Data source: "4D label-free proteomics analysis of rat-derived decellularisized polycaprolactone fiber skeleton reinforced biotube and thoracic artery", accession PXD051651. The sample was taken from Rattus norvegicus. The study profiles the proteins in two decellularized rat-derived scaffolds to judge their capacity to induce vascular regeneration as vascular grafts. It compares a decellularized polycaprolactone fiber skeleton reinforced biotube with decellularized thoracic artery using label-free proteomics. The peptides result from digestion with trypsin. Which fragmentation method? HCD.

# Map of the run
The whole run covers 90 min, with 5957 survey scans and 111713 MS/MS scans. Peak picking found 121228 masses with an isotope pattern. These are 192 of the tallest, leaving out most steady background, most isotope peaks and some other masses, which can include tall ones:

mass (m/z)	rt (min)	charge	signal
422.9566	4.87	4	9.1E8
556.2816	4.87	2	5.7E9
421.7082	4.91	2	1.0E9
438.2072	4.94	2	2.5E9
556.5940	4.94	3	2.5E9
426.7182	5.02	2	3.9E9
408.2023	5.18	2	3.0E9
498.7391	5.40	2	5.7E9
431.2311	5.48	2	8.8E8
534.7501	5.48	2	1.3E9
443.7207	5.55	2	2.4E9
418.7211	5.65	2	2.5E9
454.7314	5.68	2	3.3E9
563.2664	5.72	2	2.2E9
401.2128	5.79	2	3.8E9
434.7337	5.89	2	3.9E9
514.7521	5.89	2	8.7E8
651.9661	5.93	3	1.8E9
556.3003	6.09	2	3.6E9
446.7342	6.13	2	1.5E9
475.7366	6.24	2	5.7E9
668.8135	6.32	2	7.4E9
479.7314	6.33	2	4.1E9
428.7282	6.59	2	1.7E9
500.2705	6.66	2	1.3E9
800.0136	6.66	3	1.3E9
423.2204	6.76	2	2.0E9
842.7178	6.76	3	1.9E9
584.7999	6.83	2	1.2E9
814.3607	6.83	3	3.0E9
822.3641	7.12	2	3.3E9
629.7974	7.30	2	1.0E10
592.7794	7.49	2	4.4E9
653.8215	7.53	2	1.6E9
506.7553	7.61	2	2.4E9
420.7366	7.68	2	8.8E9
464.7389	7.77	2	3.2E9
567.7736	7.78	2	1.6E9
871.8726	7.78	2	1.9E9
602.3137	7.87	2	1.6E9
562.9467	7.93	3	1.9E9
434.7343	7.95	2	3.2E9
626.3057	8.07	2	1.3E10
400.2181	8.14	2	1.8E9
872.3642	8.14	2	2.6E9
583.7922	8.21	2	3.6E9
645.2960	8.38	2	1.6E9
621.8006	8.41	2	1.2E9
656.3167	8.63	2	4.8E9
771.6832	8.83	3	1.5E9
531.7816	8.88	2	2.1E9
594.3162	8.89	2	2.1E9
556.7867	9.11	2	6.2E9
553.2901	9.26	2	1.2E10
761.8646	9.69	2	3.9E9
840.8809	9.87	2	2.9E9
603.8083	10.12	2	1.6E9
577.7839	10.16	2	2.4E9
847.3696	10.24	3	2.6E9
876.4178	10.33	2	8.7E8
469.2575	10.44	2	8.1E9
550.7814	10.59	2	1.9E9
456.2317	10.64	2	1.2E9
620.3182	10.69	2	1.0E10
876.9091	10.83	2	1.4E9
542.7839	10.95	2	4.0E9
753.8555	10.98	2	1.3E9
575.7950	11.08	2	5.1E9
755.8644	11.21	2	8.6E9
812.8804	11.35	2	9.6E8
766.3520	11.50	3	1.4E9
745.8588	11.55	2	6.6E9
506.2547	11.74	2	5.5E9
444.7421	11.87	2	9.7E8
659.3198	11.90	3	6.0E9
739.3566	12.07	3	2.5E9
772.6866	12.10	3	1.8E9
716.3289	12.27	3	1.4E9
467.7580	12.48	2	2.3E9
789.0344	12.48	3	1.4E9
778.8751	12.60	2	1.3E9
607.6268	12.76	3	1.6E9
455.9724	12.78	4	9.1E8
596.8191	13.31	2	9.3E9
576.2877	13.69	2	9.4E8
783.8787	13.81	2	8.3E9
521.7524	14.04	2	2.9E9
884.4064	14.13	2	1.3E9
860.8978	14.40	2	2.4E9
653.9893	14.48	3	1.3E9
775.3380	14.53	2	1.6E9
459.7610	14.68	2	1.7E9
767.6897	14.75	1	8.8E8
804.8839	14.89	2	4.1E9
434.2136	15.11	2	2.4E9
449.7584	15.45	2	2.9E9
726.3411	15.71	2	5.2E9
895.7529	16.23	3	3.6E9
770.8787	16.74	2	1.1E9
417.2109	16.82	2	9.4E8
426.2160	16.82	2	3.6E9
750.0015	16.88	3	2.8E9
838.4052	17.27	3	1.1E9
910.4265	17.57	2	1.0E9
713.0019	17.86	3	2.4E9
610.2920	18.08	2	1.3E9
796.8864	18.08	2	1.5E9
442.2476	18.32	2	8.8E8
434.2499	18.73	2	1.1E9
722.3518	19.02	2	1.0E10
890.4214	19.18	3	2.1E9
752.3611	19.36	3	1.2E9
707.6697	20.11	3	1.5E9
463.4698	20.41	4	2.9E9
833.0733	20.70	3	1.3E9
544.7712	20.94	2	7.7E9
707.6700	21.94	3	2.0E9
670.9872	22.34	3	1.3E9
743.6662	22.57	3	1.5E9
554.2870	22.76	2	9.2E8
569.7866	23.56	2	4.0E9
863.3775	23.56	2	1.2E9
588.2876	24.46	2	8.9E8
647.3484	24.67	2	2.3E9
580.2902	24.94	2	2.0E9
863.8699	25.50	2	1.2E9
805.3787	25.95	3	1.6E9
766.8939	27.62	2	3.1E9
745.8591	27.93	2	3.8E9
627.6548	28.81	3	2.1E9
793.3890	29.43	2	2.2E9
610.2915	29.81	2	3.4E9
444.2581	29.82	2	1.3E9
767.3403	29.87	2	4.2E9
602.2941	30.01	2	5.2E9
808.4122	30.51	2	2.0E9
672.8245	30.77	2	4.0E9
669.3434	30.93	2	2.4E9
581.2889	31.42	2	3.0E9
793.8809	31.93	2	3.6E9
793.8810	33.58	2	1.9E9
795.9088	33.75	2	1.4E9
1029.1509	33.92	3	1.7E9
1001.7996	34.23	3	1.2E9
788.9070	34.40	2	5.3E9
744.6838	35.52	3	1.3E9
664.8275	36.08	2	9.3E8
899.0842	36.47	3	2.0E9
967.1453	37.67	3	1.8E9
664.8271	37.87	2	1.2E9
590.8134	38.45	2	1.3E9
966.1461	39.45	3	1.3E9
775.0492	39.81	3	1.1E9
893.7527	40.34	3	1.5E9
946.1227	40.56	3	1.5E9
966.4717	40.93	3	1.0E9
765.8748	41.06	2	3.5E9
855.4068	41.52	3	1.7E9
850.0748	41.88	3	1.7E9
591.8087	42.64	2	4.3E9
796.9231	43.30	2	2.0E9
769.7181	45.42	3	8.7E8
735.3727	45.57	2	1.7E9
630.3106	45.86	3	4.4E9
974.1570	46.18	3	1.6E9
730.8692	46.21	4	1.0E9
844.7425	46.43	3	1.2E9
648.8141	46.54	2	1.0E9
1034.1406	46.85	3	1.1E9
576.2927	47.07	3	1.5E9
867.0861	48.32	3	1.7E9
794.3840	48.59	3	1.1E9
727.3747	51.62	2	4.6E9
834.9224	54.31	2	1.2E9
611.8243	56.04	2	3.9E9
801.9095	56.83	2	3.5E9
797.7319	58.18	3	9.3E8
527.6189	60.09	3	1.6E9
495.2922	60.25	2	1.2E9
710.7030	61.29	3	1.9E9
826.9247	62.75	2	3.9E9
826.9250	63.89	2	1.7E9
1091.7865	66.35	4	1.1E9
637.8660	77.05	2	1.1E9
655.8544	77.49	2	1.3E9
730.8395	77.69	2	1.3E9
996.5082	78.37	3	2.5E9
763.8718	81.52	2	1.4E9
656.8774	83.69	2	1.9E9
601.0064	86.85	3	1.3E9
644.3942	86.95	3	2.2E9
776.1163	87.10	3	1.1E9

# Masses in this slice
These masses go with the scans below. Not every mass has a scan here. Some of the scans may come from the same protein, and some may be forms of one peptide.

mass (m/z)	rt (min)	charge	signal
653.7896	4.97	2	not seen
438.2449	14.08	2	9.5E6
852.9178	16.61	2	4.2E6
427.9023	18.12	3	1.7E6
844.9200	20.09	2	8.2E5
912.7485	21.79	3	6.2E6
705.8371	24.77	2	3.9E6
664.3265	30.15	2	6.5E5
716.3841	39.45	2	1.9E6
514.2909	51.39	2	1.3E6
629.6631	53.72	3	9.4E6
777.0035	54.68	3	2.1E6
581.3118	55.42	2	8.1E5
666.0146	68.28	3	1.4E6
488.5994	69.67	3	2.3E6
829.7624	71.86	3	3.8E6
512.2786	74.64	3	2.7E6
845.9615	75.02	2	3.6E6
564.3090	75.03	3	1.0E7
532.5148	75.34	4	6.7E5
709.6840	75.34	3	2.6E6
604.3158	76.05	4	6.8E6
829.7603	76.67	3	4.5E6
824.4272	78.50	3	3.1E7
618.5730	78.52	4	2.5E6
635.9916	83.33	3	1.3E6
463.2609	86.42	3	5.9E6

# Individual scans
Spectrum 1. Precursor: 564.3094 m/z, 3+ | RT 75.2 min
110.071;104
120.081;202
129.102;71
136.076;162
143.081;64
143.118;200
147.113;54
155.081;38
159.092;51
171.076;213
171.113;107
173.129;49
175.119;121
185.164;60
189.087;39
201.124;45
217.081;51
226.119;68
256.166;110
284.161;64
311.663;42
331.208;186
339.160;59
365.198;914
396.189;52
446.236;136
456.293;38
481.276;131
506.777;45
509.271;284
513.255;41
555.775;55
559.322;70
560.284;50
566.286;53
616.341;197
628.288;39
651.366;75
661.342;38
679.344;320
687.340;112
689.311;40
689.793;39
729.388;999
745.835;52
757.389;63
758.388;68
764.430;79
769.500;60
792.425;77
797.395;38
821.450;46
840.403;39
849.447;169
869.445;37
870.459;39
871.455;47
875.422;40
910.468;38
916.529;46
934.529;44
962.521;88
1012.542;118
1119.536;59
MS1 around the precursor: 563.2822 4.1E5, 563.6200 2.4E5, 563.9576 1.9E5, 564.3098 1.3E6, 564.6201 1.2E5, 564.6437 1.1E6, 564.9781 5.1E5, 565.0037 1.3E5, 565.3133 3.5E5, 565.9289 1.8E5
Peak assignments: 175.12 y1 +R | 331.21 y3 +GV | 446.24 y4 +D | 559.32 y5 +I | 616.34 y6 +G | 729.39 y7 +P(ox) | 365.20 y7^2+ | 1012.54 y10 +P(ox)GI | 506.78 y10^2+ | 171.11 b2 +GL | 284.16 b3 +P(ox) | 509.27 b6 +GPA | 792.43 b9 +GLP(ox) | 849.45 b10 +G | 962.52 b11 +I | 143.12 a2 | 256.17 a3 | 481.28 a6 | 764.43 a9 | 821.45 a10 | 934.53 a11 | 143.08 int(P(ox)G-CO) | 155.08 int(GP) | 171.08 int(P(ox)G) | 226.12 int(GPA) | 396.19 int(P(ox)GPAG)
Rank 1: GLP(ox)GPAGLP(ox)GIP(ox)GIDGVR - fair
From: Alpha 4 type V collagen (Col5a3, Q9JI04), if the peptide is right

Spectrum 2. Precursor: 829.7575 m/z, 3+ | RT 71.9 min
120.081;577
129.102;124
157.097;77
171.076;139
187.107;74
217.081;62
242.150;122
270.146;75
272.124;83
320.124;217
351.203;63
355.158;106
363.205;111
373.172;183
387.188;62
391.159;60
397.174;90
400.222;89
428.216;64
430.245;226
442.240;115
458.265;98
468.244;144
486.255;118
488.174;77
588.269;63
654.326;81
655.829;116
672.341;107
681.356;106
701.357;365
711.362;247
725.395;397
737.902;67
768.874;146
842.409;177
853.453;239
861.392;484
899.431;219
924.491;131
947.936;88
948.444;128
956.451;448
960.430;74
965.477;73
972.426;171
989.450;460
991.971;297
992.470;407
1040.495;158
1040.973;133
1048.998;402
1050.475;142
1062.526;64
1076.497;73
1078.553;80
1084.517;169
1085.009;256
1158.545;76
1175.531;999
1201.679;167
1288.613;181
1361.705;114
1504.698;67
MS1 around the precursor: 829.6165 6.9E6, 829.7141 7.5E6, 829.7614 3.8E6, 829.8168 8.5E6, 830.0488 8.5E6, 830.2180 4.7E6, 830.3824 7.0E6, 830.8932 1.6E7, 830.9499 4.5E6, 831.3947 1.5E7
Peak assignments: none
Rank 1: no confident match

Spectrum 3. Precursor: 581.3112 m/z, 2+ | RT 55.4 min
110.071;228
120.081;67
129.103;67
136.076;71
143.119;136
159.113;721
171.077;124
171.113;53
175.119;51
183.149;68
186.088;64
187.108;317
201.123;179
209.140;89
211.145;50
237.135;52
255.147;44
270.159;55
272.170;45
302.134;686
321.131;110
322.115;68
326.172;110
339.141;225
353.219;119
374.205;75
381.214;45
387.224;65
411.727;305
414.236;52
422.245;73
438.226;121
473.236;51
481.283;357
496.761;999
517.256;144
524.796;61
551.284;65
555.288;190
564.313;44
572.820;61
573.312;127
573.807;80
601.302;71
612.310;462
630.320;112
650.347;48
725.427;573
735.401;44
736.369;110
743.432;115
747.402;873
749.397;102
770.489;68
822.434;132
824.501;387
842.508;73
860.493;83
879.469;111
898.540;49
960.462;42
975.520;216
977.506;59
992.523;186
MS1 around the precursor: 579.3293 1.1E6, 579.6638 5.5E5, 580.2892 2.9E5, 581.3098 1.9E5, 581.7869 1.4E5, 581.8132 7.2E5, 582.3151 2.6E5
Peak assignments: 422.25 y3 +FQK | 551.28 y4 +E | 650.35 y5 +V | 747.40 y6 +P | 374.21 y6^2+ | 860.49 y7 +I | 975.52 y8 +D | 187.11 b2 +SV | 302.13 b3 +D | 129.10 y1-H2O | 159.11 a2 | 326.17 int(DIP) | 473.24 int(PVEF) | 601.30 int(PVEFQ) | 120.08 imm(F)
Rank 1: SVDIPVEFQK - firm
From: Secretory carrier-associated membrane protein 1 (Scamp1, P56603)

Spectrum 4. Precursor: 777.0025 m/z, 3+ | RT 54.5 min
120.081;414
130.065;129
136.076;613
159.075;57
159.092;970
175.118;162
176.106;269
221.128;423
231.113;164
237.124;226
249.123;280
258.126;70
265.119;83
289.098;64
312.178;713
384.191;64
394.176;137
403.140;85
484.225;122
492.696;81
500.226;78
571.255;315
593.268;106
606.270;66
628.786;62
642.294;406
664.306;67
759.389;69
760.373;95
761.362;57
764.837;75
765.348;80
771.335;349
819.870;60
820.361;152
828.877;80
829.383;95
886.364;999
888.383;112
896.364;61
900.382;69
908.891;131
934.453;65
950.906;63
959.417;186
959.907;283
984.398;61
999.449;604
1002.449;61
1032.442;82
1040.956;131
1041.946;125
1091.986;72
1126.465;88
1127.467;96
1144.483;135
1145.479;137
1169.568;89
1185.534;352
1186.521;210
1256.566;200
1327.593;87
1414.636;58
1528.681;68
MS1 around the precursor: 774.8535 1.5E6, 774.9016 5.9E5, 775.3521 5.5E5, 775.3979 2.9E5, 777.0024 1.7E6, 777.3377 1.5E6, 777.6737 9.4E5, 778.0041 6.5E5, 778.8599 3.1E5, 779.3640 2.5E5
Peak assignments: 175.12 y1 +R | 312.18 y2 +H | 484.23 y4 +GD | 571.26 y5 +S | 642.29 y6 +A | 771.34 y7 +E | 886.36 y8 +D | 999.45 y9 +L | 500.23 y9^2+ | 1185.53 y10 +W | 593.27 y10^2+ | 1256.57 y11 +A | 628.79 y11^2+ | 1327.59 y12 +A | 664.31 y12^2+ | 1414.64 y13 +S | 1528.68 y14 +N | 764.84 y14^2+ | 828.88 y15^2+ +Q | 908.89 y16^2+ +C(cam) | 959.42 y17^2+ +T | 1040.96 y18^2+ +Y | 249.12 b2 +FT | 1144.48 b10 | 819.87 y15-H2O^2+ | 820.36 y15-NH3^2+ | 900.38 y16-NH3^2+ | 950.91 y17-NH3^2+ | 1032.44 y18-NH3^2+ | 231.11 b2-H2O | 394.18 b3-H2O | 984.40 b8-H2O | 1126.47 b10-H2O | 1127.47 b10-NH3 | 221.13 a2 | 384.19 a3 | 159.08 int(SA) | 237.12 int(TY-CO) | 258.13 int(AW) | 265.12 int(TY) | 289.10 int(C(cam)Q) | 403.14 int(C(cam)QN) | 120.08 imm(F) | 136.08 imm(Y) | 159.09 imm(W) | 829.38 y15^2+ iso1 | 1145.48 b10 iso1
Rank 1: FTYTC(cam)QNSAAWLDEASGDHR - firm
From: Alpha 4 type V collagen (Col5a3, Q9JI04)

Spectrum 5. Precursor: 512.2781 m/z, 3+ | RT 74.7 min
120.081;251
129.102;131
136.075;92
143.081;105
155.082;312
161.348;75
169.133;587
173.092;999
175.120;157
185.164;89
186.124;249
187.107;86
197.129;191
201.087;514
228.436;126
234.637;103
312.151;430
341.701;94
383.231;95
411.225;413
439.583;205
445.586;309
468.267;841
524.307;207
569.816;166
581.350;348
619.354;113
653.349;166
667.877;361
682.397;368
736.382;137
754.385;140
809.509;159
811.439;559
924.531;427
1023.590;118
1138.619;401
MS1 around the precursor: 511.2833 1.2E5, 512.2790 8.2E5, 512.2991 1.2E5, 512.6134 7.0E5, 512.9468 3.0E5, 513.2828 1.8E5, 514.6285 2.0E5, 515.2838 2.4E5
Peak assignments: 175.12 y1 +R | 468.27 y4 +GVH | 234.64 y4^2+ | 581.35 y5 +L | 682.40 y6 +T | 341.70 y6^2+ | 811.44 y7 +E | 924.53 y8 +L | 1023.59 y9 +V | 1138.62 y10 +D | 569.82 y10^2+ | 619.35 y11^2+ +V | 667.88 y12^2+ +P | 445.59 y12^3+ | 201.09 b2 +AE | 173.09 a2 | 169.13 int(PV-CO) | 197.13 int(PV) | 411.23 int(PVDV) | 524.31 int(PVDVL) | 653.35 int(PVDVLE)
Rank 1: AEPVDVLETLGVHR - firm
From: Alpha 4 type V collagen (Col5a3, Q9JI04)

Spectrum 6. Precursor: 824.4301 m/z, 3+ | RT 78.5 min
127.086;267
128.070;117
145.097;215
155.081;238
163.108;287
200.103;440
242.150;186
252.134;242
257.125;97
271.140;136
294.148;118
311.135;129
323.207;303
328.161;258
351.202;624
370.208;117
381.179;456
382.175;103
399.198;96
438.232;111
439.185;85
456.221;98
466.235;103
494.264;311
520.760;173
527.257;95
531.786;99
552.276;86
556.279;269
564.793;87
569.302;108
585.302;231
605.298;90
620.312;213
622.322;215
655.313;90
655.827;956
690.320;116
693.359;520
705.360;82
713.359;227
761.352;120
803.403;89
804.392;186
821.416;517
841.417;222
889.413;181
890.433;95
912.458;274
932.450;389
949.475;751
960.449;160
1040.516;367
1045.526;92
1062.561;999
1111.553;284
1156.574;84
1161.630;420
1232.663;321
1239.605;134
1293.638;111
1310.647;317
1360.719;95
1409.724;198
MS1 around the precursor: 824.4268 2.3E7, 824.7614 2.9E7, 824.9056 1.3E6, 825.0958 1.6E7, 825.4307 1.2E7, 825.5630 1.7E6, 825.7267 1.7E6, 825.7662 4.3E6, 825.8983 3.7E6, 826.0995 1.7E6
Peak assignments: 294.15 y2 +M(ox)K | 381.18 y3 +S | 494.26 y4 +L | 622.32 y5 +Q | 693.36 y6 +A | 821.42 y7 +Q | 949.48 y8 +Q | 1062.56 y9 +L | 531.79 y9^2+ | 1161.63 y10 +V | 1232.66 y11 +A | 1360.72 y12 +Q | 155.08 b2 +GP | 252.13 b3 +P | 351.20 b4 +V | 438.23 b5 +S | 585.30 b6 +F | 713.36 b7 +Q | 841.42 b8 +Q | 912.46 b9 +A | 1040.52 b10 +Q | 1111.55 b11 +A | 1239.61 b12 +Q | 1310.65 b13 +A | 1409.72 b14 +V | 605.30 y5-NH3 | 803.40 y7-H2O | 804.39 y7-NH3 | 932.45 y8-NH3 | 466.24 y8-H2O^2+ | 1045.53 y9-NH3 | 127.09 a2 | 323.21 a4 | 200.10 int(QA) | 242.15 int(LQ) | 257.13 int(QQ) | 271.14 int(AQA) | 328.16 int(QQA) | 370.21 int(LQQ) | 399.20 int(QAQA) | 456.22 int(QQAQ)
Rank 1: GPPVSFQQAQAQAVLQQAQLSM(ox)K - firm
From: Alpha 4 type V collagen (Col5a3, Q9JI04)

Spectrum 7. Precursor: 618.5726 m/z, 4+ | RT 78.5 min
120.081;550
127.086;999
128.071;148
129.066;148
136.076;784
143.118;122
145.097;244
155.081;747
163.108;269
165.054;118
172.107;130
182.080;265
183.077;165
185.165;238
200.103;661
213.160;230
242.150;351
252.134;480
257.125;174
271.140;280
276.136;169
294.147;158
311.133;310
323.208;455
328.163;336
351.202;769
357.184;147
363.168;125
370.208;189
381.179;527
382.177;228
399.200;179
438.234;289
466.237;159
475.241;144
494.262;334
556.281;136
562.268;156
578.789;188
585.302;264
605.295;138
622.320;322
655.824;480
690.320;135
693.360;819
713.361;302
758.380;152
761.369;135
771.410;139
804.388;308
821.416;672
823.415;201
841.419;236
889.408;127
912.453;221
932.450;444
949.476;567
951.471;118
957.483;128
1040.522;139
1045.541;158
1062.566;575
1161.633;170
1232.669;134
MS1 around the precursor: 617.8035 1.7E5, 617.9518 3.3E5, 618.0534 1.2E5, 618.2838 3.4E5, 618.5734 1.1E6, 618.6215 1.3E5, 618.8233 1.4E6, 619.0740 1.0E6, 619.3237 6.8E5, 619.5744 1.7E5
The same neutral mass as scan 6, at another charge and at about the same time. Shared peaks include that scan's y4, y5, y6, y7, y8, y9, y10 and y11.
Peak assignments: 294.15 y2 +M(ox)K | 381.18 y3 +S | 494.26 y4 +L | 622.32 y5 +Q | 693.36 y6 +A | 821.42 y7 +Q | 949.48 y8 +Q | 475.24 y8^2+ | 1062.57 y9 +L | 1161.63 y10 +V | 1232.67 y11 +A | 155.08 b2 +GP | 252.13 b3 +P | 351.20 b4 +V | 438.23 b5 +S | 585.30 b6 +F | 713.36 b7 +Q | 841.42 b8 +Q | 912.45 b9 +A | 1040.52 b10 +Q | 276.14 y2-H2O | 363.17 y3-H2O | 605.30 y5-NH3 | 804.39 y7-NH3 | 932.45 y8-NH3 | 466.24 y8-H2O^2+ | 1045.54 y9-NH3 | 771.41 y14-H2O^2+ | 823.42 b8-H2O | 127.09 a2 | 323.21 a4 | 172.11 int(QA-CO) | 185.17 int(VL-CO) | 200.10 int(QA) | 213.16 int(VL) | 242.15 int(LQ) | 257.13 int(QQ) | 271.14 int(AQA) | 328.16 int(QQA) | 370.21 int(LQQ) | 399.20 int(QAQA) | 120.08 imm(F)
Rank 1: GPPVSFQQAQAQAVLQQAQLSM(ox)K - firm
From: Alpha 4 type V collagen (Col5a3, Q9JI04)

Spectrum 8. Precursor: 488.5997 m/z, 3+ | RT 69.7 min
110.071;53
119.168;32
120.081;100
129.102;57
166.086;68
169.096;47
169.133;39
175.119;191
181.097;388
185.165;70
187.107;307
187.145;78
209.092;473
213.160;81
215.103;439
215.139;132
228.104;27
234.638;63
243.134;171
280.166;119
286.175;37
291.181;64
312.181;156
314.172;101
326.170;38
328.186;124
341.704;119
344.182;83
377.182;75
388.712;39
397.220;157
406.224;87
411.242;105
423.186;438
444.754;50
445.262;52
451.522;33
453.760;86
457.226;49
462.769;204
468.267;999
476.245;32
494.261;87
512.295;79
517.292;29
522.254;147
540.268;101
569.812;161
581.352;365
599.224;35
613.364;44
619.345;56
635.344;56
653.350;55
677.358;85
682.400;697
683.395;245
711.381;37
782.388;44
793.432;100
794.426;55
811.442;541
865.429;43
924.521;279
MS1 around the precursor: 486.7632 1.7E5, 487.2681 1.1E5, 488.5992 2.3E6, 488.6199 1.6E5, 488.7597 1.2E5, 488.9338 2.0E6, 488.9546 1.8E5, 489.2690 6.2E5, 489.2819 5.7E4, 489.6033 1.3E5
Relative to scan 5, the neutral mass is about 71.04 Da lighter. The peaks in common include that scan's y4^2+, y5, y6, y6^2+, y7, y8, y10^2+ and y11^2+.
Peak assignments: 175.12 y1 +R | 312.18 y2 +H | 411.24 y3 +V | 468.27 y4 +G | 234.64 y4^2+ | 581.35 y5 +L | 291.18 y5^2+ | 682.40 y6 +T | 341.70 y6^2+ | 811.44 y7 +E | 406.22 y7^2+ | 924.52 y8 +L | 462.77 y8^2+ | 512.30 y9^2+ +V | 569.81 y10^2+ +D | 619.35 y11^2+ +V | 326.17 b3 +EPV | 540.27 b5 +DV | 653.35 b6 +L | 782.39 b7 +E | 793.43 y7-H2O | 794.43 y7-NH3 | 397.22 y7-H2O^2+ | 453.76 y8-H2O^2+ | 209.09 b2-H2O | 423.19 b4-H2O | 522.25 b5-H2O | 635.34 b6-H2O | 865.43 b8-H2O | 185.17 int(VL-CO) | 187.11 int(VD-CO) | 187.15 int(TL-CO) | 213.16 int(VL) | 215.10 int(VD) | 215.14 int(TL) | 243.13 int(LE) | 314.17 int(VDV) | 328.19 int(DVL) | 344.18 int(LET) | 457.23 int(DVLE) | 110.07 imm(H)
Rank 1: EPVDVLETLGVHR - firm
From: Alpha 4 type V collagen (Col5a3, Q9JI04)

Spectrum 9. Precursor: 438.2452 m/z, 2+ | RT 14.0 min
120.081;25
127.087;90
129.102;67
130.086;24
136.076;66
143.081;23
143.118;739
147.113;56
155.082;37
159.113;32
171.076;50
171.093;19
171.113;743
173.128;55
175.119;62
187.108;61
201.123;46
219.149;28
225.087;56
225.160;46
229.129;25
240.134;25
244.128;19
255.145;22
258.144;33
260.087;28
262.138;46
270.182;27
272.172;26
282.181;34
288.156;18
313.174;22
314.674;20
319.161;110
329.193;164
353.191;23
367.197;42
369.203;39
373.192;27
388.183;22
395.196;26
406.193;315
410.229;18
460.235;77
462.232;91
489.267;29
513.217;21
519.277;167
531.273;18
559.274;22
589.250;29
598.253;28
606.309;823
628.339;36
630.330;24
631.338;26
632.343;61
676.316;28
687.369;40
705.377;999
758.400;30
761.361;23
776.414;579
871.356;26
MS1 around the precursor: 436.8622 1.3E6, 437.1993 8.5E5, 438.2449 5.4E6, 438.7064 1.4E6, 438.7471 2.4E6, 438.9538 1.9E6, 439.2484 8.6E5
Peak assignments: 147.11 y1 +K | 262.14 y2 +D | 319.16 y3 +G | 406.19 y4 +S | 519.28 y5 +I | 606.31 y6 +S | 705.38 y7 +V | 353.19 y7^2+ | 776.41 y8 +A | 171.11 b2 +VA | 270.18 b3 +V | 129.10 y1-H2O | 130.09 y1-NH3 | 244.13 y2-H2O | 388.18 y4-H2O | 687.37 y7-H2O | 758.40 y8-H2O | 143.12 a2 | 159.11 int(VS-CO) | 173.13 int(SI-CO) | 187.11 int(VS) | 201.12 int(SI) | 240.13 int(AVS-H2O) | 258.14 int(AVS) | 260.09 int(SGD) | 288.16 int(SIS)
Rank 1: VAVSISGDK - firm
From: Alpha 4 type V collagen (Col5a3, Q9JI04)

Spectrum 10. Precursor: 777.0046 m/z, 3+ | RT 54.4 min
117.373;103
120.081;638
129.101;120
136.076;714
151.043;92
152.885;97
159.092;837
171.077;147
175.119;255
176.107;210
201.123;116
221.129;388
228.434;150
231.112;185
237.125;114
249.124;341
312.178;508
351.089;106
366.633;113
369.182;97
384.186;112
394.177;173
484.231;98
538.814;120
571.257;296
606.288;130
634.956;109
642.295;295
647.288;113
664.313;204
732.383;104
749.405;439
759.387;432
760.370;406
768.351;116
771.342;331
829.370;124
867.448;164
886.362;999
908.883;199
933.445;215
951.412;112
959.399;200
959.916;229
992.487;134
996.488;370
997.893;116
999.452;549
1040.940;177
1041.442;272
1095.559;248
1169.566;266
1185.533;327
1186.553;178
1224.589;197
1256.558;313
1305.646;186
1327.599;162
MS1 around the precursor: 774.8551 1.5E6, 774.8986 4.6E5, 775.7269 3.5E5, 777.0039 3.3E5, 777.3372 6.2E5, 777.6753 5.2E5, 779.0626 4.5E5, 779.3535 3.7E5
Same precursor as scan 4 and at about the same time. Recurring here: scan 4's y9, y10, y11, y12, y12^2+, y16^2+, y17^2+ and y18^2+.
Peak assignments: 175.12 y1 +R | 312.18 y2 +H | 484.23 y4 +GD | 571.26 y5 +S | 642.30 y6 +A | 771.34 y7 +E | 886.36 y8 +D | 999.45 y9 +L | 1185.53 y10 +W | 1256.56 y11 +A | 1327.60 y12 +A | 664.31 y12^2+ | 908.88 y16^2+ | 959.40 y17^2+ +T | 1040.94 y18^2+ +Y | 249.12 b2 +FT | 231.11 b2-H2O | 394.18 b3-H2O | 221.13 a2 | 384.19 a3 | 120.08 imm(F) | 136.08 imm(Y) | 159.09 imm(W) | 1041.44 y18^2+ iso1
Rank 1: FTYTC(cam)QNSAAWLDEASGDHR - firm
From: Alpha 4 type V collagen (Col5a3, Q9JI04)

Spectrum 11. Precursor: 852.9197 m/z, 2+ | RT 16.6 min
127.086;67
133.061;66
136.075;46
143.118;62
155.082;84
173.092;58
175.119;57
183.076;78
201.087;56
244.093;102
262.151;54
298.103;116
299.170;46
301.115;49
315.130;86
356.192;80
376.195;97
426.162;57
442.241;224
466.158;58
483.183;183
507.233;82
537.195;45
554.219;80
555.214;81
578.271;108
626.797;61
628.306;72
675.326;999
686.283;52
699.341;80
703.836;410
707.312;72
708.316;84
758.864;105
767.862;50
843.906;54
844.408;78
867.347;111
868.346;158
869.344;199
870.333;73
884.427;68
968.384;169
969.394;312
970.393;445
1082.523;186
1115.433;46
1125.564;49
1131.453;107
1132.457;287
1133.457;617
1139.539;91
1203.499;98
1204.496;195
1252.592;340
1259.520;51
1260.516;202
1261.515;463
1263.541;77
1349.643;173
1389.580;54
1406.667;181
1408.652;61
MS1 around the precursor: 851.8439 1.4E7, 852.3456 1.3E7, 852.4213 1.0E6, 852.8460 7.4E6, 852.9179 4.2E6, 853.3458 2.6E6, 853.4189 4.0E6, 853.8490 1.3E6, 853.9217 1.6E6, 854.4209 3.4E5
Peak assignments: 175.12 y1 +R | 442.24 y4 +P(ox)GP | 628.31 y6 +GE | 699.34 y7 +A | 884.43 y9 +GQ | 1082.52 y11 +PT | 1139.54 y12 +G | 1252.59 y13 +P(ox) | 626.80 y13^2+ | 1349.64 y14 +P | 675.33 y14^2+ | 1406.67 y15 +G | 703.84 y15^2+ | 767.86 y16^2+ +Q | 299.17 b3 +GLQ | 356.19 b4 +G | 758.86 y16-H2O^2+ | 143.12 a2 | 843.91 precursor-H2O^2+ | 844.41 precursor-NH3^2+
Rank 1: GLQGPP(ox)GPTGQAGEP(ox)GPR - fair
From: Alpha 4 type V collagen (Col5a3, Q9JI04), if the peptide is right

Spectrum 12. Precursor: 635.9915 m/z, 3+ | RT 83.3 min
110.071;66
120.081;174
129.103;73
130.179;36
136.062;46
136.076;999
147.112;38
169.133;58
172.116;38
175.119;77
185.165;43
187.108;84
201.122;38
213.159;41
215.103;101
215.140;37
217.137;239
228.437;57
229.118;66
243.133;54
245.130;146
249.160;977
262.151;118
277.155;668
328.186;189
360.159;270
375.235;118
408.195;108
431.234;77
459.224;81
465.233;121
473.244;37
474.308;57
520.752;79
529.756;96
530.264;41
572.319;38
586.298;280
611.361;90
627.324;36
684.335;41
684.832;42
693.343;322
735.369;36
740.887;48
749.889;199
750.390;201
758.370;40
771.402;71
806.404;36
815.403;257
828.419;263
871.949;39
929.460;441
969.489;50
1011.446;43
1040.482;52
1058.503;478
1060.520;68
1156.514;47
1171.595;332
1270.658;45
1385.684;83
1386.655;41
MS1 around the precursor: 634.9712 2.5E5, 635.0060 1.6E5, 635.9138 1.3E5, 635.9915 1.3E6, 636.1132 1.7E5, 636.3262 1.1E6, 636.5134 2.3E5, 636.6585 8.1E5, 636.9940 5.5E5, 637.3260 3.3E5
Peak assignments: 175.12 y1 +R | 262.15 y2 +S | 375.24 y3 +L | 474.31 y4 +V | 611.36 y5 +H | 771.40 y6 +C(cam) | 828.42 y7 +G | 929.46 y8 +T | 465.23 y8^2+ | 1058.50 y9 +E | 529.76 y9^2+ | 1171.60 y10 +L | 586.30 y10^2+ | 1270.66 y11 +V | 1385.68 y12 +D | 693.34 y12^2+ | 749.89 y13^2+ +L | 815.40 y14^2+ +M | 871.95 y15^2+ +L | 277.16 b2 +YL | 408.20 b3 +M | 735.37 b6 +LDV | 1040.48 y9-H2O | 520.75 y9-H2O^2+ | 627.32 y11-NH3^2+ | 684.34 y12-H2O^2+ | 684.83 y12-NH3^2+ | 740.89 y13-H2O^2+ | 806.40 y14-H2O^2+ | 249.16 a2 | 185.17 int(VL-CO) | 187.11 int(DV-CO) | 201.12 int(LS) | 213.16 int(VL) | 215.10 int(DV) | 215.14 int(LE-CO) | 217.14 int(LM-CO) | 229.12 int(LD) | 243.13 int(LE) | 245.13 int(LM) | 328.19 int(LDV) | 360.16 int(MLD) | 459.22 int(MLDV) | 473.24 int(LMLD) | 110.07 imm(H) | 136.08 imm(Y) | 750.39 y13^2+ iso1
Rank 1: YLMLDVLETGC(cam)HVLSR - firm
From: Fetuin-B (Fetub, Q9QX79)

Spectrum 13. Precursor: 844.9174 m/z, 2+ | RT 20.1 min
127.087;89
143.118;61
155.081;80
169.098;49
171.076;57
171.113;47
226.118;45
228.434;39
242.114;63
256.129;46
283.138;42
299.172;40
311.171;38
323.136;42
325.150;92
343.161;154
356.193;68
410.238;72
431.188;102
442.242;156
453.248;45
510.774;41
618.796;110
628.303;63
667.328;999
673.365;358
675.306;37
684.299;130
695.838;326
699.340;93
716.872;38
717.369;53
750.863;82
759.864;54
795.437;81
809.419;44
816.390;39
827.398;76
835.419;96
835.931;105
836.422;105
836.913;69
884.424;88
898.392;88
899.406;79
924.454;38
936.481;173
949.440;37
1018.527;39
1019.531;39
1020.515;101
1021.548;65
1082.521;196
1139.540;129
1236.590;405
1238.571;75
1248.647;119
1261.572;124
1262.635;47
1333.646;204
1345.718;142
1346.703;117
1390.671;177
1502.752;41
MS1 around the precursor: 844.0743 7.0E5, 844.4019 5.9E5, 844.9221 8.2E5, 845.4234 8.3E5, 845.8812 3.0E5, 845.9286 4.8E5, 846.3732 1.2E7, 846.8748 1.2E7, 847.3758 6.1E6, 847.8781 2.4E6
Peak assignments: 442.24 y4 | 628.30 y6 +GE | 699.34 y7 +A | 827.40 y8 +Q | 884.42 y9 +G | 1082.52 y11 +PT | 1139.54 y12 +G | 1236.59 y13 +P | 618.80 y13^2+ | 1333.65 y14 +P | 667.33 y14^2+ | 1390.67 y15 +G | 695.84 y15^2+ | 759.86 y16^2+ +Q | 171.11 b2 +GL | 299.17 b3 +Q | 356.19 b4 +G | 453.25 b5 +P | 750.86 y16-H2O^2+ | 143.12 a2 | 127.09 int(GP-CO) | 155.08 int(GP) | 171.08 int(P(ox)G) | 256.13 int(GPT) | 283.14 int(QGP)
Rank 1: GLQGPPGPTGQAGEP(ox)GPR - fair
From: Alpha 4 type V collagen (Col5a3, Q9JI04), if the peptide is right

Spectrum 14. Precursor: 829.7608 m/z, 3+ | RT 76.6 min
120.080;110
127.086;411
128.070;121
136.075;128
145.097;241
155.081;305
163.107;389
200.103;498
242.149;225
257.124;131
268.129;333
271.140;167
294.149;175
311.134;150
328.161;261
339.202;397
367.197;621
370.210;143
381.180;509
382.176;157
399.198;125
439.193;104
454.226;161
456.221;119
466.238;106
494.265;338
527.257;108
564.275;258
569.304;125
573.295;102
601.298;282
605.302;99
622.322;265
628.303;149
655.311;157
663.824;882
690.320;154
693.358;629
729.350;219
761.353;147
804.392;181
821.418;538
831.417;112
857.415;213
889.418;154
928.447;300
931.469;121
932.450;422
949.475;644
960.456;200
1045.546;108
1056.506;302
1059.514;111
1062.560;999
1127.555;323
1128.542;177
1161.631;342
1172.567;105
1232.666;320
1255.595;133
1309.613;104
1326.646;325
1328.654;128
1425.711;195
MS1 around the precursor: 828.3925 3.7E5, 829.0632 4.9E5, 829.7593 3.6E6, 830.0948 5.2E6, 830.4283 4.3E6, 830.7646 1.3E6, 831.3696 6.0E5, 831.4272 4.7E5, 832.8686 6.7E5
Compared with scan 6, this peptide measures about 15.99 Da heavier. Shared peaks include that scan's y4, y5, y6, y7, y8, y9, y10 and y11. Moved by the same mass: that scan's b3 to 268.13, b4 to 367.20, b5 to 454.23, b6 to 601.30, b7 to 729.35.
Peak assignments: 294.15 y2 +M(ox)K | 381.18 y3 +S | 494.27 y4 +L | 622.32 y5 +Q | 693.36 y6 +A | 821.42 y7 +Q | 949.48 y8 +Q | 1062.56 y9 +L | 1161.63 y10 +V | 1232.67 y11 +A | 155.08 b2 +GP | 268.13 b3 +P(ox) | 367.20 b4 +V | 454.23 b5 +S | 601.30 b6 +F | 729.35 b7 +Q | 857.42 b8 +Q | 928.45 b9 +A | 1056.51 b10 +Q | 1127.56 b11 +A | 1255.60 b12 +Q | 1326.65 b13 +A | 1425.71 b14 +V | 804.39 y7-NH3 | 931.47 y8-H2O | 932.45 y8-NH3 | 466.24 y8-H2O^2+ | 1309.61 b13-NH3 | 127.09 a2 | 339.20 a4 | 200.10 int(QA) | 242.15 int(LQ) | 257.12 int(QQ) | 271.14 int(AQA) | 328.16 int(QQA) | 370.21 int(LQQ) | 399.20 int(QAQA) | 456.22 int(QQAQ) | 120.08 imm(F)
Rank 1: GPP(ox)VSFQQAQAQAVLQQAQLSM(ox)K - fair; or GP(ox)PVSFQQAQAQAVLQQAQLSM(ox)K - speculative
Localization is not certain.
From: Alpha 4 type V collagen (Col5a3, Q9JI04)

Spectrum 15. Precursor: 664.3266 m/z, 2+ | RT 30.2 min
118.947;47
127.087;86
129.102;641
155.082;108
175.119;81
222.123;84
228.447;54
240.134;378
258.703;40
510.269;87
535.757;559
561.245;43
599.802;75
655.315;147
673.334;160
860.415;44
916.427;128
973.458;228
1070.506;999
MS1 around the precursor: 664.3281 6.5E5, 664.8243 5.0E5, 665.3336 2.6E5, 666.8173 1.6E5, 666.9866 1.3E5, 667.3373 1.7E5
Peak assignments: 175.12 y1 +R | 510.27 y4 +STF | 673.33 y5 +Y | 916.43 y7 +GW | 973.46 y8 +G | 1070.51 y9 +P | 535.76 y9^2+ | 599.80 y10^2+ +K | 655.32 b6 | 240.13 b2-H2O | 127.09 int(PG-CO) | 155.08 int(PG) | 561.25 int(PGGWY)
Rank 1: EKPGGWYSTFR - firm
From: Alpha 4 type V collagen (Col5a3, Q9JI04)

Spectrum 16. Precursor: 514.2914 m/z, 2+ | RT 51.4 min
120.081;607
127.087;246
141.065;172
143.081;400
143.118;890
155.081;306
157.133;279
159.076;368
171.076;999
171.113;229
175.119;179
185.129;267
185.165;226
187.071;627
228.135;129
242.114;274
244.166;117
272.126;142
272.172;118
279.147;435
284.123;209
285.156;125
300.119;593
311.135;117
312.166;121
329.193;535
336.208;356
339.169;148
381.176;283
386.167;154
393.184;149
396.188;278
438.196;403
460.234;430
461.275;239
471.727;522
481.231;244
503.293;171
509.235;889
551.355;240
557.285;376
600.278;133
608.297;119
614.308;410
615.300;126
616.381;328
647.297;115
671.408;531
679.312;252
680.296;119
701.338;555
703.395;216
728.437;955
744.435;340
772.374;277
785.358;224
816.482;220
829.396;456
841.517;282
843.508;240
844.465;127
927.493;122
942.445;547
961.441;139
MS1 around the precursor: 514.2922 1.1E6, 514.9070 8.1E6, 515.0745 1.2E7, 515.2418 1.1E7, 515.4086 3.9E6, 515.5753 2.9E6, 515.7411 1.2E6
Peak assignments: 461.28 y5 | 671.41 y7 +PL | 336.21 y7^2+ | 728.44 y8 +G | 841.52 y9 +L | 187.07 b2 +GE | 339.17 b4-H2O | 159.08 a2
Rank 1: GELGPLGSLGK - fair
From: Alpha 4 type V collagen (Col5a3, Q9JI04), if the peptide is right

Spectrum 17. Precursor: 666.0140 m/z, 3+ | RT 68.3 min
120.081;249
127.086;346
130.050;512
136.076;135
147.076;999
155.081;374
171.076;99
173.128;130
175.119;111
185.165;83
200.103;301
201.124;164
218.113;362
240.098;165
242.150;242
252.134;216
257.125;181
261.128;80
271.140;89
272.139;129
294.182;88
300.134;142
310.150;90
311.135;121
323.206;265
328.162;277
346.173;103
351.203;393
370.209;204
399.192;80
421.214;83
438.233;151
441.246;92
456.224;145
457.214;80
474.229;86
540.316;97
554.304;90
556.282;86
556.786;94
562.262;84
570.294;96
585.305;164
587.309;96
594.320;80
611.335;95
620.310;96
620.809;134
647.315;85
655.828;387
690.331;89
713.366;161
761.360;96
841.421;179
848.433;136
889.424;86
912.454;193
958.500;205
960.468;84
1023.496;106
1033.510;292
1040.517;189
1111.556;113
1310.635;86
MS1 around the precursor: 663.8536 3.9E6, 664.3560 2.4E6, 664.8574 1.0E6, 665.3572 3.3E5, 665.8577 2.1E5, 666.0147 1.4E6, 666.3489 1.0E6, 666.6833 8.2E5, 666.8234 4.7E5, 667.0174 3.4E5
Against scan 7, the neutral mass is about 475.24 Da lighter. Recurring here: that scan's b3, b4, b5, b6, b7, b8, b9 and b10. Shifted by that mass: that scan's y5 to 147.08 (y1 here), y6 to 218.11 (y2 here), y7 to 346.17 (y3 here), y8 to 474.23 (y4 here).
Peak assignments: 147.08 y1 +Q | 218.11 y2 +A | 346.17 y3 +Q | 474.23 y4 +Q | 587.31 y5 +L | 155.08 b2 +GP | 252.13 b3 +P | 351.20 b4 +V | 438.23 b5 +S | 585.31 b6 +F | 713.37 b7 +Q | 841.42 b8 +Q | 912.45 b9 +A | 1040.52 b10 +Q | 1111.56 b11 +A | 1310.64 b13 +QA | 130.05 y1-NH3 | 200.10 y2-H2O | 328.16 y3-H2O | 570.29 y5-NH3 | 1023.50 b10-NH3 | 127.09 a2 | 323.21 a4 | 242.15 int(LQ) | 257.13 int(QQ) | 271.14 int(AQA) | 294.18 int(PPV) | 370.21 int(LQQ) | 441.25 int(LQQA) | 120.08 imm(F)
Rank 1: GPPVSFQQAQAQAVLQQAQ - firm
From: Alpha 4 type V collagen (Col5a3, Q9JI04)

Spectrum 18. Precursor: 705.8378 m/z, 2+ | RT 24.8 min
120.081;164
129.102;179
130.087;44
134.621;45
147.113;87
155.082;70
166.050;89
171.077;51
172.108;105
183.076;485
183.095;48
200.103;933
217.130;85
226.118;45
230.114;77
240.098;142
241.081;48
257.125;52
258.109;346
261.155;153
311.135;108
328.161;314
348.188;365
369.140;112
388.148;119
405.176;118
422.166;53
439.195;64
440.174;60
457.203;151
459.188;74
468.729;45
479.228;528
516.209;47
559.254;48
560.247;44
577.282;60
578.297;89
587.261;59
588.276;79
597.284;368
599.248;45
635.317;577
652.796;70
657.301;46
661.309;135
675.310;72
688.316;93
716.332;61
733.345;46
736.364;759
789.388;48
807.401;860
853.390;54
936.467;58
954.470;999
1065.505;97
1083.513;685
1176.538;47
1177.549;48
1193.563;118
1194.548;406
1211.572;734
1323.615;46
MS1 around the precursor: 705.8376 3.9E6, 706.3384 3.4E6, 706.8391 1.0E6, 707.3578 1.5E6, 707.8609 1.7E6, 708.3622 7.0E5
Peak assignments: 147.11 y1 +K | 261.16 y2 +N | 348.19 y3 +S | 479.23 y4 +M | 578.30 y5 +V | 635.32 y6 +G | 736.36 y7 +T | 807.40 y8 +A | 954.47 y9 +F | 1083.51 y10 +E | 1211.57 y11 +Q | 200.10 b2 +AQ | 328.16 b3 +Q | 457.20 b4 +E | 675.31 b6 +FA | 129.10 y1-H2O | 130.09 y1-NH3 | 789.39 y8-H2O | 936.47 y9-H2O | 468.73 y9-H2O^2+ | 1065.51 y10-H2O | 1193.56 y11-H2O | 1194.55 y11-NH3 | 597.28 y11-H2O^2+ | 661.31 y12-H2O^2+ | 183.08 b2-NH3 | 311.14 b3-NH3 | 439.20 b4-H2O | 440.17 b4-NH3 | 657.30 b6-H2O | 172.11 a2 | 230.11 int(ATG) | 240.10 int(QE-H2O) | 257.13 int(QQ) | 258.11 int(QE) | 405.18 int(QEF) | 120.08 imm(F)
Rank 1: AQQEFATGVMSNK - firm
From: Secretory carrier-associated membrane protein 1 (Scamp1, P56603)

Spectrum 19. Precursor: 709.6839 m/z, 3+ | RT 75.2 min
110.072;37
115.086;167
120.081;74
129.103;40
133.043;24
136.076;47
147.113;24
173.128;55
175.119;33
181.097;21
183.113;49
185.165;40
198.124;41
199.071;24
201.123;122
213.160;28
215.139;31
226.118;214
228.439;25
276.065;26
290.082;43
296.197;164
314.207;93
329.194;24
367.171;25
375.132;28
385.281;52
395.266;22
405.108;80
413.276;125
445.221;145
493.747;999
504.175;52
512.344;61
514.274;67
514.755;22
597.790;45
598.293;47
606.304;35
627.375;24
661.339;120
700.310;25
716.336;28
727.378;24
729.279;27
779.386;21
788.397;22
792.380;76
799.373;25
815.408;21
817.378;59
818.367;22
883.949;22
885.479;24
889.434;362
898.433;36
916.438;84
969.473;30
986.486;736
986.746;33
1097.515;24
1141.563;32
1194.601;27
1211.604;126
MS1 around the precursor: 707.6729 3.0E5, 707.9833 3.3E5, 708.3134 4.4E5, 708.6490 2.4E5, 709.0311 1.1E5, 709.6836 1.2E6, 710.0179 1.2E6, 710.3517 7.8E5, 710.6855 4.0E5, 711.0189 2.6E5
Peak assignments: 175.12 y1 +R | 329.19 y3 +GP | 514.27 y5 +GQ | 661.34 y6 +F | 792.38 y7 +M | 889.43 y8 +P | 445.22 y8^2+ | 986.49 y9 +P | 493.75 y9^2+ | 1211.60 y11 +PQ | 606.30 y11^2+ | 201.12 b2 +VT | 314.21 b3 +L | 413.28 b4 +V | 512.34 b5 +V | 627.38 b6 +D | 916.44 b8 +C(cam)E | 1141.56 b10 +PQ | 1097.52 y10-NH3 | 597.79 y11-NH3^2+ | 183.11 b2-H2O | 296.20 b3-H2O | 395.27 b4-H2O | 898.43 b8-H2O | 173.13 a2 | 385.28 a4 | 185.17 int(LV-CO) | 198.12 int(PQ-CO) | 213.16 int(LV) | 215.14 int(TL) | 226.12 int(PQ) | 276.07 int(DC(cam)) | 290.08 int(C(cam)E) | 375.13 int(VDC(cam)) | 405.11 int(DC(cam)E) | 504.18 int(VDC(cam)E) | 120.08 imm(F) | 133.04 imm(C(cam)) | 598.29 y11-NH3^2+ iso1
Rank 1: VTLVVDC(cam)EPQPPMFGQGPR - firm
From: Alpha 4 type V collagen (Col5a3, Q9JI04)

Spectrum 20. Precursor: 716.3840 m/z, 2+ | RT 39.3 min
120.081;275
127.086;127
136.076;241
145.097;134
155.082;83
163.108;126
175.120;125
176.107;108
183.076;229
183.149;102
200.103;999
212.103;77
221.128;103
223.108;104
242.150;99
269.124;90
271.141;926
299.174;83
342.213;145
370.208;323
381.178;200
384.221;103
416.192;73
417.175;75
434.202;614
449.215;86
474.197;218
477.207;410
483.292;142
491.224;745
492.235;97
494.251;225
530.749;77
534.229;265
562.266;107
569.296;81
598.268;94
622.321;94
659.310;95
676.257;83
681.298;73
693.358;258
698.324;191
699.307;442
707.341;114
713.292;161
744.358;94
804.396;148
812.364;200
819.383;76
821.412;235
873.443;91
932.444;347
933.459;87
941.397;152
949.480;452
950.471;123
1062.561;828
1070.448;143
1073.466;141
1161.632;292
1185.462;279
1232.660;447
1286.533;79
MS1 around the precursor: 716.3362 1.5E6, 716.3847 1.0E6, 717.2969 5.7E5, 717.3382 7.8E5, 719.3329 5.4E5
Relative to scan 7, the neutral mass is about 1039.51 Da lighter. Recurring here: scan 7's y3, y5, y6, y7, y8, y9, y10 and y11.
Peak assignments: 381.18 y3 +SM(ox)K | 622.32 y5 +QL | 693.36 y6 +A | 821.41 y7 +Q | 949.48 y8 +Q | 1062.56 y9 +L | 1161.63 y10 +V | 1232.66 y11 +A | 200.10 b2 +AQ | 271.14 b3 +A | 370.21 b4 +V | 483.29 b5 +L | 804.40 y7-NH3 | 932.44 y8-NH3 | 183.08 b2-NH3 | 342.21 a4 | 242.15 int(LQ)
Rank 1: AQAVLQQAQLSM(ox)K - firm
From: Alpha 4 type V collagen (Col5a3, Q9JI04)

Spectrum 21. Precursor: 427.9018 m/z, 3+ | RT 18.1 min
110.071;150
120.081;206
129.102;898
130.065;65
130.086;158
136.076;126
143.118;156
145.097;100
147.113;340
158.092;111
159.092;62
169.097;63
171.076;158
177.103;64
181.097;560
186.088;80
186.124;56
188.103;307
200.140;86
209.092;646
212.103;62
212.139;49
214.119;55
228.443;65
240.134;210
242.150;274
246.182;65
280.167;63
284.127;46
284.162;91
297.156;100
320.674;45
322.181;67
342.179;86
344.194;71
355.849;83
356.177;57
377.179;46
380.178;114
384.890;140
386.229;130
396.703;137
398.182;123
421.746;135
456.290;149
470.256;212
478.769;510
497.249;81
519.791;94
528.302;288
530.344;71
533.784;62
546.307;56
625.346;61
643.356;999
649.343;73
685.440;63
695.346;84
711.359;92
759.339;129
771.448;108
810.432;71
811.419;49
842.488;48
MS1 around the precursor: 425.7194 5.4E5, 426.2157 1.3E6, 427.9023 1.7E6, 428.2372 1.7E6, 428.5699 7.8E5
Peak assignments: 147.11 y1 +K | 246.18 y2 +V | 546.31 y4 +NW | 643.36 y5 +P | 322.18 y5^2+ | 771.45 y6 +K | 386.23 y6^2+ | 842.49 y7 +A | 421.75 y7^2+ | 478.77 y8^2+ +N | 528.30 y9^2+ +V | 384.89 y10^3+ +P | 129.10 y1-H2O | 130.09 y1-NH3 | 470.26 y8-NH3^2+ | 519.79 y9-NH3^2+ | 209.09 b2-H2O | 398.18 int(PNW) | 497.25 int(PNWV) | 159.09 imm(W)
Rank 1: EPVNAKPNWVK - firm
From: NADH dehydrogenase [ubiquinone] 1 subunit C1, mitochondrial (Ndufc1, A6JV65)

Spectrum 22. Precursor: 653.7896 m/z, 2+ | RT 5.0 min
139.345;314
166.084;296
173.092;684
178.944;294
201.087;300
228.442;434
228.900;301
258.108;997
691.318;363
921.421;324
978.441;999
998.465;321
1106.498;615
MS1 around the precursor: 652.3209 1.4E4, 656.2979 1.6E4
Peak assignments: 691.32 y6 | 921.42 y8 +TE | 978.44 y9 +G | 1106.50 y11 +GA | 201.09 b2 +AE | 258.11 b3 +G | 173.09 a2
Rank 1: AEGAGTEEEGTQK - good
From: Brain acid soluble protein 1 (Basp1, Q05175)

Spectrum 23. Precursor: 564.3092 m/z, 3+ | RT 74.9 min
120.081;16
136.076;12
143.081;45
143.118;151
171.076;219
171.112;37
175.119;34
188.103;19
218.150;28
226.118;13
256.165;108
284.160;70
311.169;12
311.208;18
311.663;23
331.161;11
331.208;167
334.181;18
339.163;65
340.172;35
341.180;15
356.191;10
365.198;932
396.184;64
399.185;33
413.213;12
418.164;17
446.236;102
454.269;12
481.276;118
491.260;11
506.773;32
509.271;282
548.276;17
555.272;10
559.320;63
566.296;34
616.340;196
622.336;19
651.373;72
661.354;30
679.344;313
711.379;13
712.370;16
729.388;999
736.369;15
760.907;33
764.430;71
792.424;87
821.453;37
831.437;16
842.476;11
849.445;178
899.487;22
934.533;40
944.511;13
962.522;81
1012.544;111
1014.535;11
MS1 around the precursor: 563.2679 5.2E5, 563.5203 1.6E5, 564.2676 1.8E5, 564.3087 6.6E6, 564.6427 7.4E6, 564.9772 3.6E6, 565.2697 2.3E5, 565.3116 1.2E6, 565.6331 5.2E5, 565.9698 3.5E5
Peak assignments: 175.12 y1 +R | 331.21 y3 +GV | 446.24 y4 +D | 559.32 y5 +I | 616.34 y6 +G | 729.39 y7 +P(ox) | 365.20 y7^2+ | 842.48 y8 +I | 899.49 y9 +G | 1012.54 y10 +P(ox) | 506.77 y10^2+ | 760.91 y16^2+ | 171.11 b2 +GL | 284.16 b3 +P(ox) | 341.18 b4 +G | 509.27 b6 +PA | 566.30 b7 +G | 792.42 b9 +LP(ox) | 849.45 b10 +G | 962.52 b11 +I | 711.38 y7-H2O | 712.37 y7-NH3 | 356.19 y7-H2O^2+ | 491.26 b6-H2O | 548.28 b7-H2O | 831.44 b10-H2O | 944.51 b11-H2O | 143.12 a2 | 256.17 a3 | 481.28 a6 | 764.43 a9 | 821.45 a10 | 934.53 a11 | 143.08 int(P(ox)G-CO) | 171.08 int(P(ox)G) | 226.12 int(GPA) | 339.16 int(P(ox)GPA) | 396.18 int(P(ox)GPAG) | 399.19 int(P(ox)GID)
Rank 1: GLP(ox)GPAGLP(ox)GIP(ox)GIDGVR - good
From: Alpha 4 type V collagen (Col5a3, Q9JI04)

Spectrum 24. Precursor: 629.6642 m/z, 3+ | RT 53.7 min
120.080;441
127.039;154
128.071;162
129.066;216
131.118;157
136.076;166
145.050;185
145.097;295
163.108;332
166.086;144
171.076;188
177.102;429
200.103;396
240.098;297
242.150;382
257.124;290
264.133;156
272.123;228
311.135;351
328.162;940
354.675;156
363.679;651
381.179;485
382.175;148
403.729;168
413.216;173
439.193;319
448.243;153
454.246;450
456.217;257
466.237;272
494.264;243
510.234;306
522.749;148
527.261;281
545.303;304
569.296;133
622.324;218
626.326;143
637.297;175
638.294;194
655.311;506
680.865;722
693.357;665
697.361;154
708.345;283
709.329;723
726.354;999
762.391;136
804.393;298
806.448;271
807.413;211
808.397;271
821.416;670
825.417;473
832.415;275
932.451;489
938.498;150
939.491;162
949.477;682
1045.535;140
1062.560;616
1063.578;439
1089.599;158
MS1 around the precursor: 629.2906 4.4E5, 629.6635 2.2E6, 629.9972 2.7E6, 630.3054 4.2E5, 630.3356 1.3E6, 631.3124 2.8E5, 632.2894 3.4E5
Against scan 20, the neutral mass is about 455.22 Da heavier. Shared peaks include that scan's y3, y5, y6, y7, y8 and y9. Moved by the same mass: that scan's b2 to 655.31 (b6 here), b3 to 726.35 (b7 here), b4 to 825.42 (b8 here), b5 to 938.50 (b9 here).
Peak assignments: 381.18 y3 +SM(ox)K | 494.26 y4 +L | 622.32 y5 +Q | 693.36 y6 +A | 821.42 y7 +Q | 949.48 y8 +Q | 1062.56 y9 +L | 680.87 y12^2+ +QAV | 257.12 b2 +QQ | 328.16 b3 +A | 456.22 b4 +Q | 527.26 b5 +A | 655.31 b6 +Q | 726.35 b7 +A | 825.42 b8 +V | 938.50 b9 +L | 804.39 y7-NH3 | 932.45 y8-NH3 | 466.24 y8-H2O^2+ | 1045.54 y9-NH3 | 240.10 b2-NH3 | 311.14 b3-NH3 | 439.19 b4-NH3 | 510.23 b5-NH3 | 637.30 b6-H2O | 638.29 b6-NH3 | 708.35 b7-H2O | 709.33 b7-NH3 | 807.41 b8-H2O | 808.40 b8-NH3 | 200.10 int(QA) | 242.15 int(LQ)
Rank 1: QQAQAQAVLQQAQLSM(ox)K - firm
From: Alpha 4 type V collagen (Col5a3, Q9JI04)

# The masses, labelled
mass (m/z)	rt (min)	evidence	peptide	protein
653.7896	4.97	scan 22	AEGAGTEEEGTQK	Basp1
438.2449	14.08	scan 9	VAVSISGDK	Col5a3
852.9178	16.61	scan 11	GLQGPP(ox)GPTGQAGEP(ox)GPR (uncertain)	Col5a3, if the peptide is right
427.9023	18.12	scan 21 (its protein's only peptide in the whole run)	EPVNAKPNWVK	Ndufc1 (rests on one peptide)
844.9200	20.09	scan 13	GLQGPPGPTGQAGEP(ox)GPR (uncertain)	Col5a3, if the peptide is right
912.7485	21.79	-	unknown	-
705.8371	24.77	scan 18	AQQEFATGVMSNK	Scamp1
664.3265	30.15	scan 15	EKPGGWYSTFR	Col5a3
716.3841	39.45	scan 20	AQAVLQQAQLSM(ox)K	Col5a3
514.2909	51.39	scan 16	GELGPLGSLGK (uncertain)	Col5a3, if the peptide is right
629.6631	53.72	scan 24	QQAQAQAVLQQAQLSM(ox)K	Col5a3
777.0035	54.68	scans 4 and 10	FTYTC(cam)QNSAAWLDEASGDHR	Col5a3
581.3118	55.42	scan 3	SVDIPVEFQK	Scamp1
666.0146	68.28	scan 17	GPPVSFQQAQAQAVLQQAQ	Col5a3
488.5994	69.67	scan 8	EPVDVLETLGVHR	Col5a3
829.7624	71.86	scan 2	unknown	-
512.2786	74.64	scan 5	AEPVDVLETLGVHR	Col5a3
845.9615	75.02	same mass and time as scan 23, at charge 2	GLP(ox)GPAGLP(ox)GIP(ox)GIDGVR	Col5a3
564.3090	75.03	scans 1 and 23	GLP(ox)GPAGLP(ox)GIP(ox)GIDGVR	Col5a3
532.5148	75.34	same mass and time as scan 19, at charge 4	VTLVVDC(cam)EPQPPMFGQGPR	Col5a3
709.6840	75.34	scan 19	VTLVVDC(cam)EPQPPMFGQGPR	Col5a3
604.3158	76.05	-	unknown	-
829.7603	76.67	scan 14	GPP(ox)VSFQQAQAQAVLQQAQLSM(ox)K (site uncertain)	Col5a3
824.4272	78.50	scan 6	GPPVSFQQAQAQAVLQQAQLSM(ox)K	Col5a3
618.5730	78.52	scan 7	GPPVSFQQAQAQAVLQQAQLSM(ox)K	Col5a3
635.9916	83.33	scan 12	YLMLDVLETGC(cam)HVLSR	Fetub
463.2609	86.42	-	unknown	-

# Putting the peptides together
- Scans 3 and 18: 2 peptides of Secretory carrier-associated membrane protein 1 (Scamp1, P56603). These scans cover residues 138-147 and 299-311 of its 338 residues.
- Scans 4, 5, 6, 7, 8, 9, 10, 14, 15, 17, 19, 20, 23 and 24: 11 peptides of Alpha 4 type V collagen (Col5a3, Q9JI04). These scans cover residues 30-43, 151-178, 416-433, 453-475, 1596-1606 and 1640-1659 of its 1737 residues. Scans 1, 11, 13 and 16 may belong here too.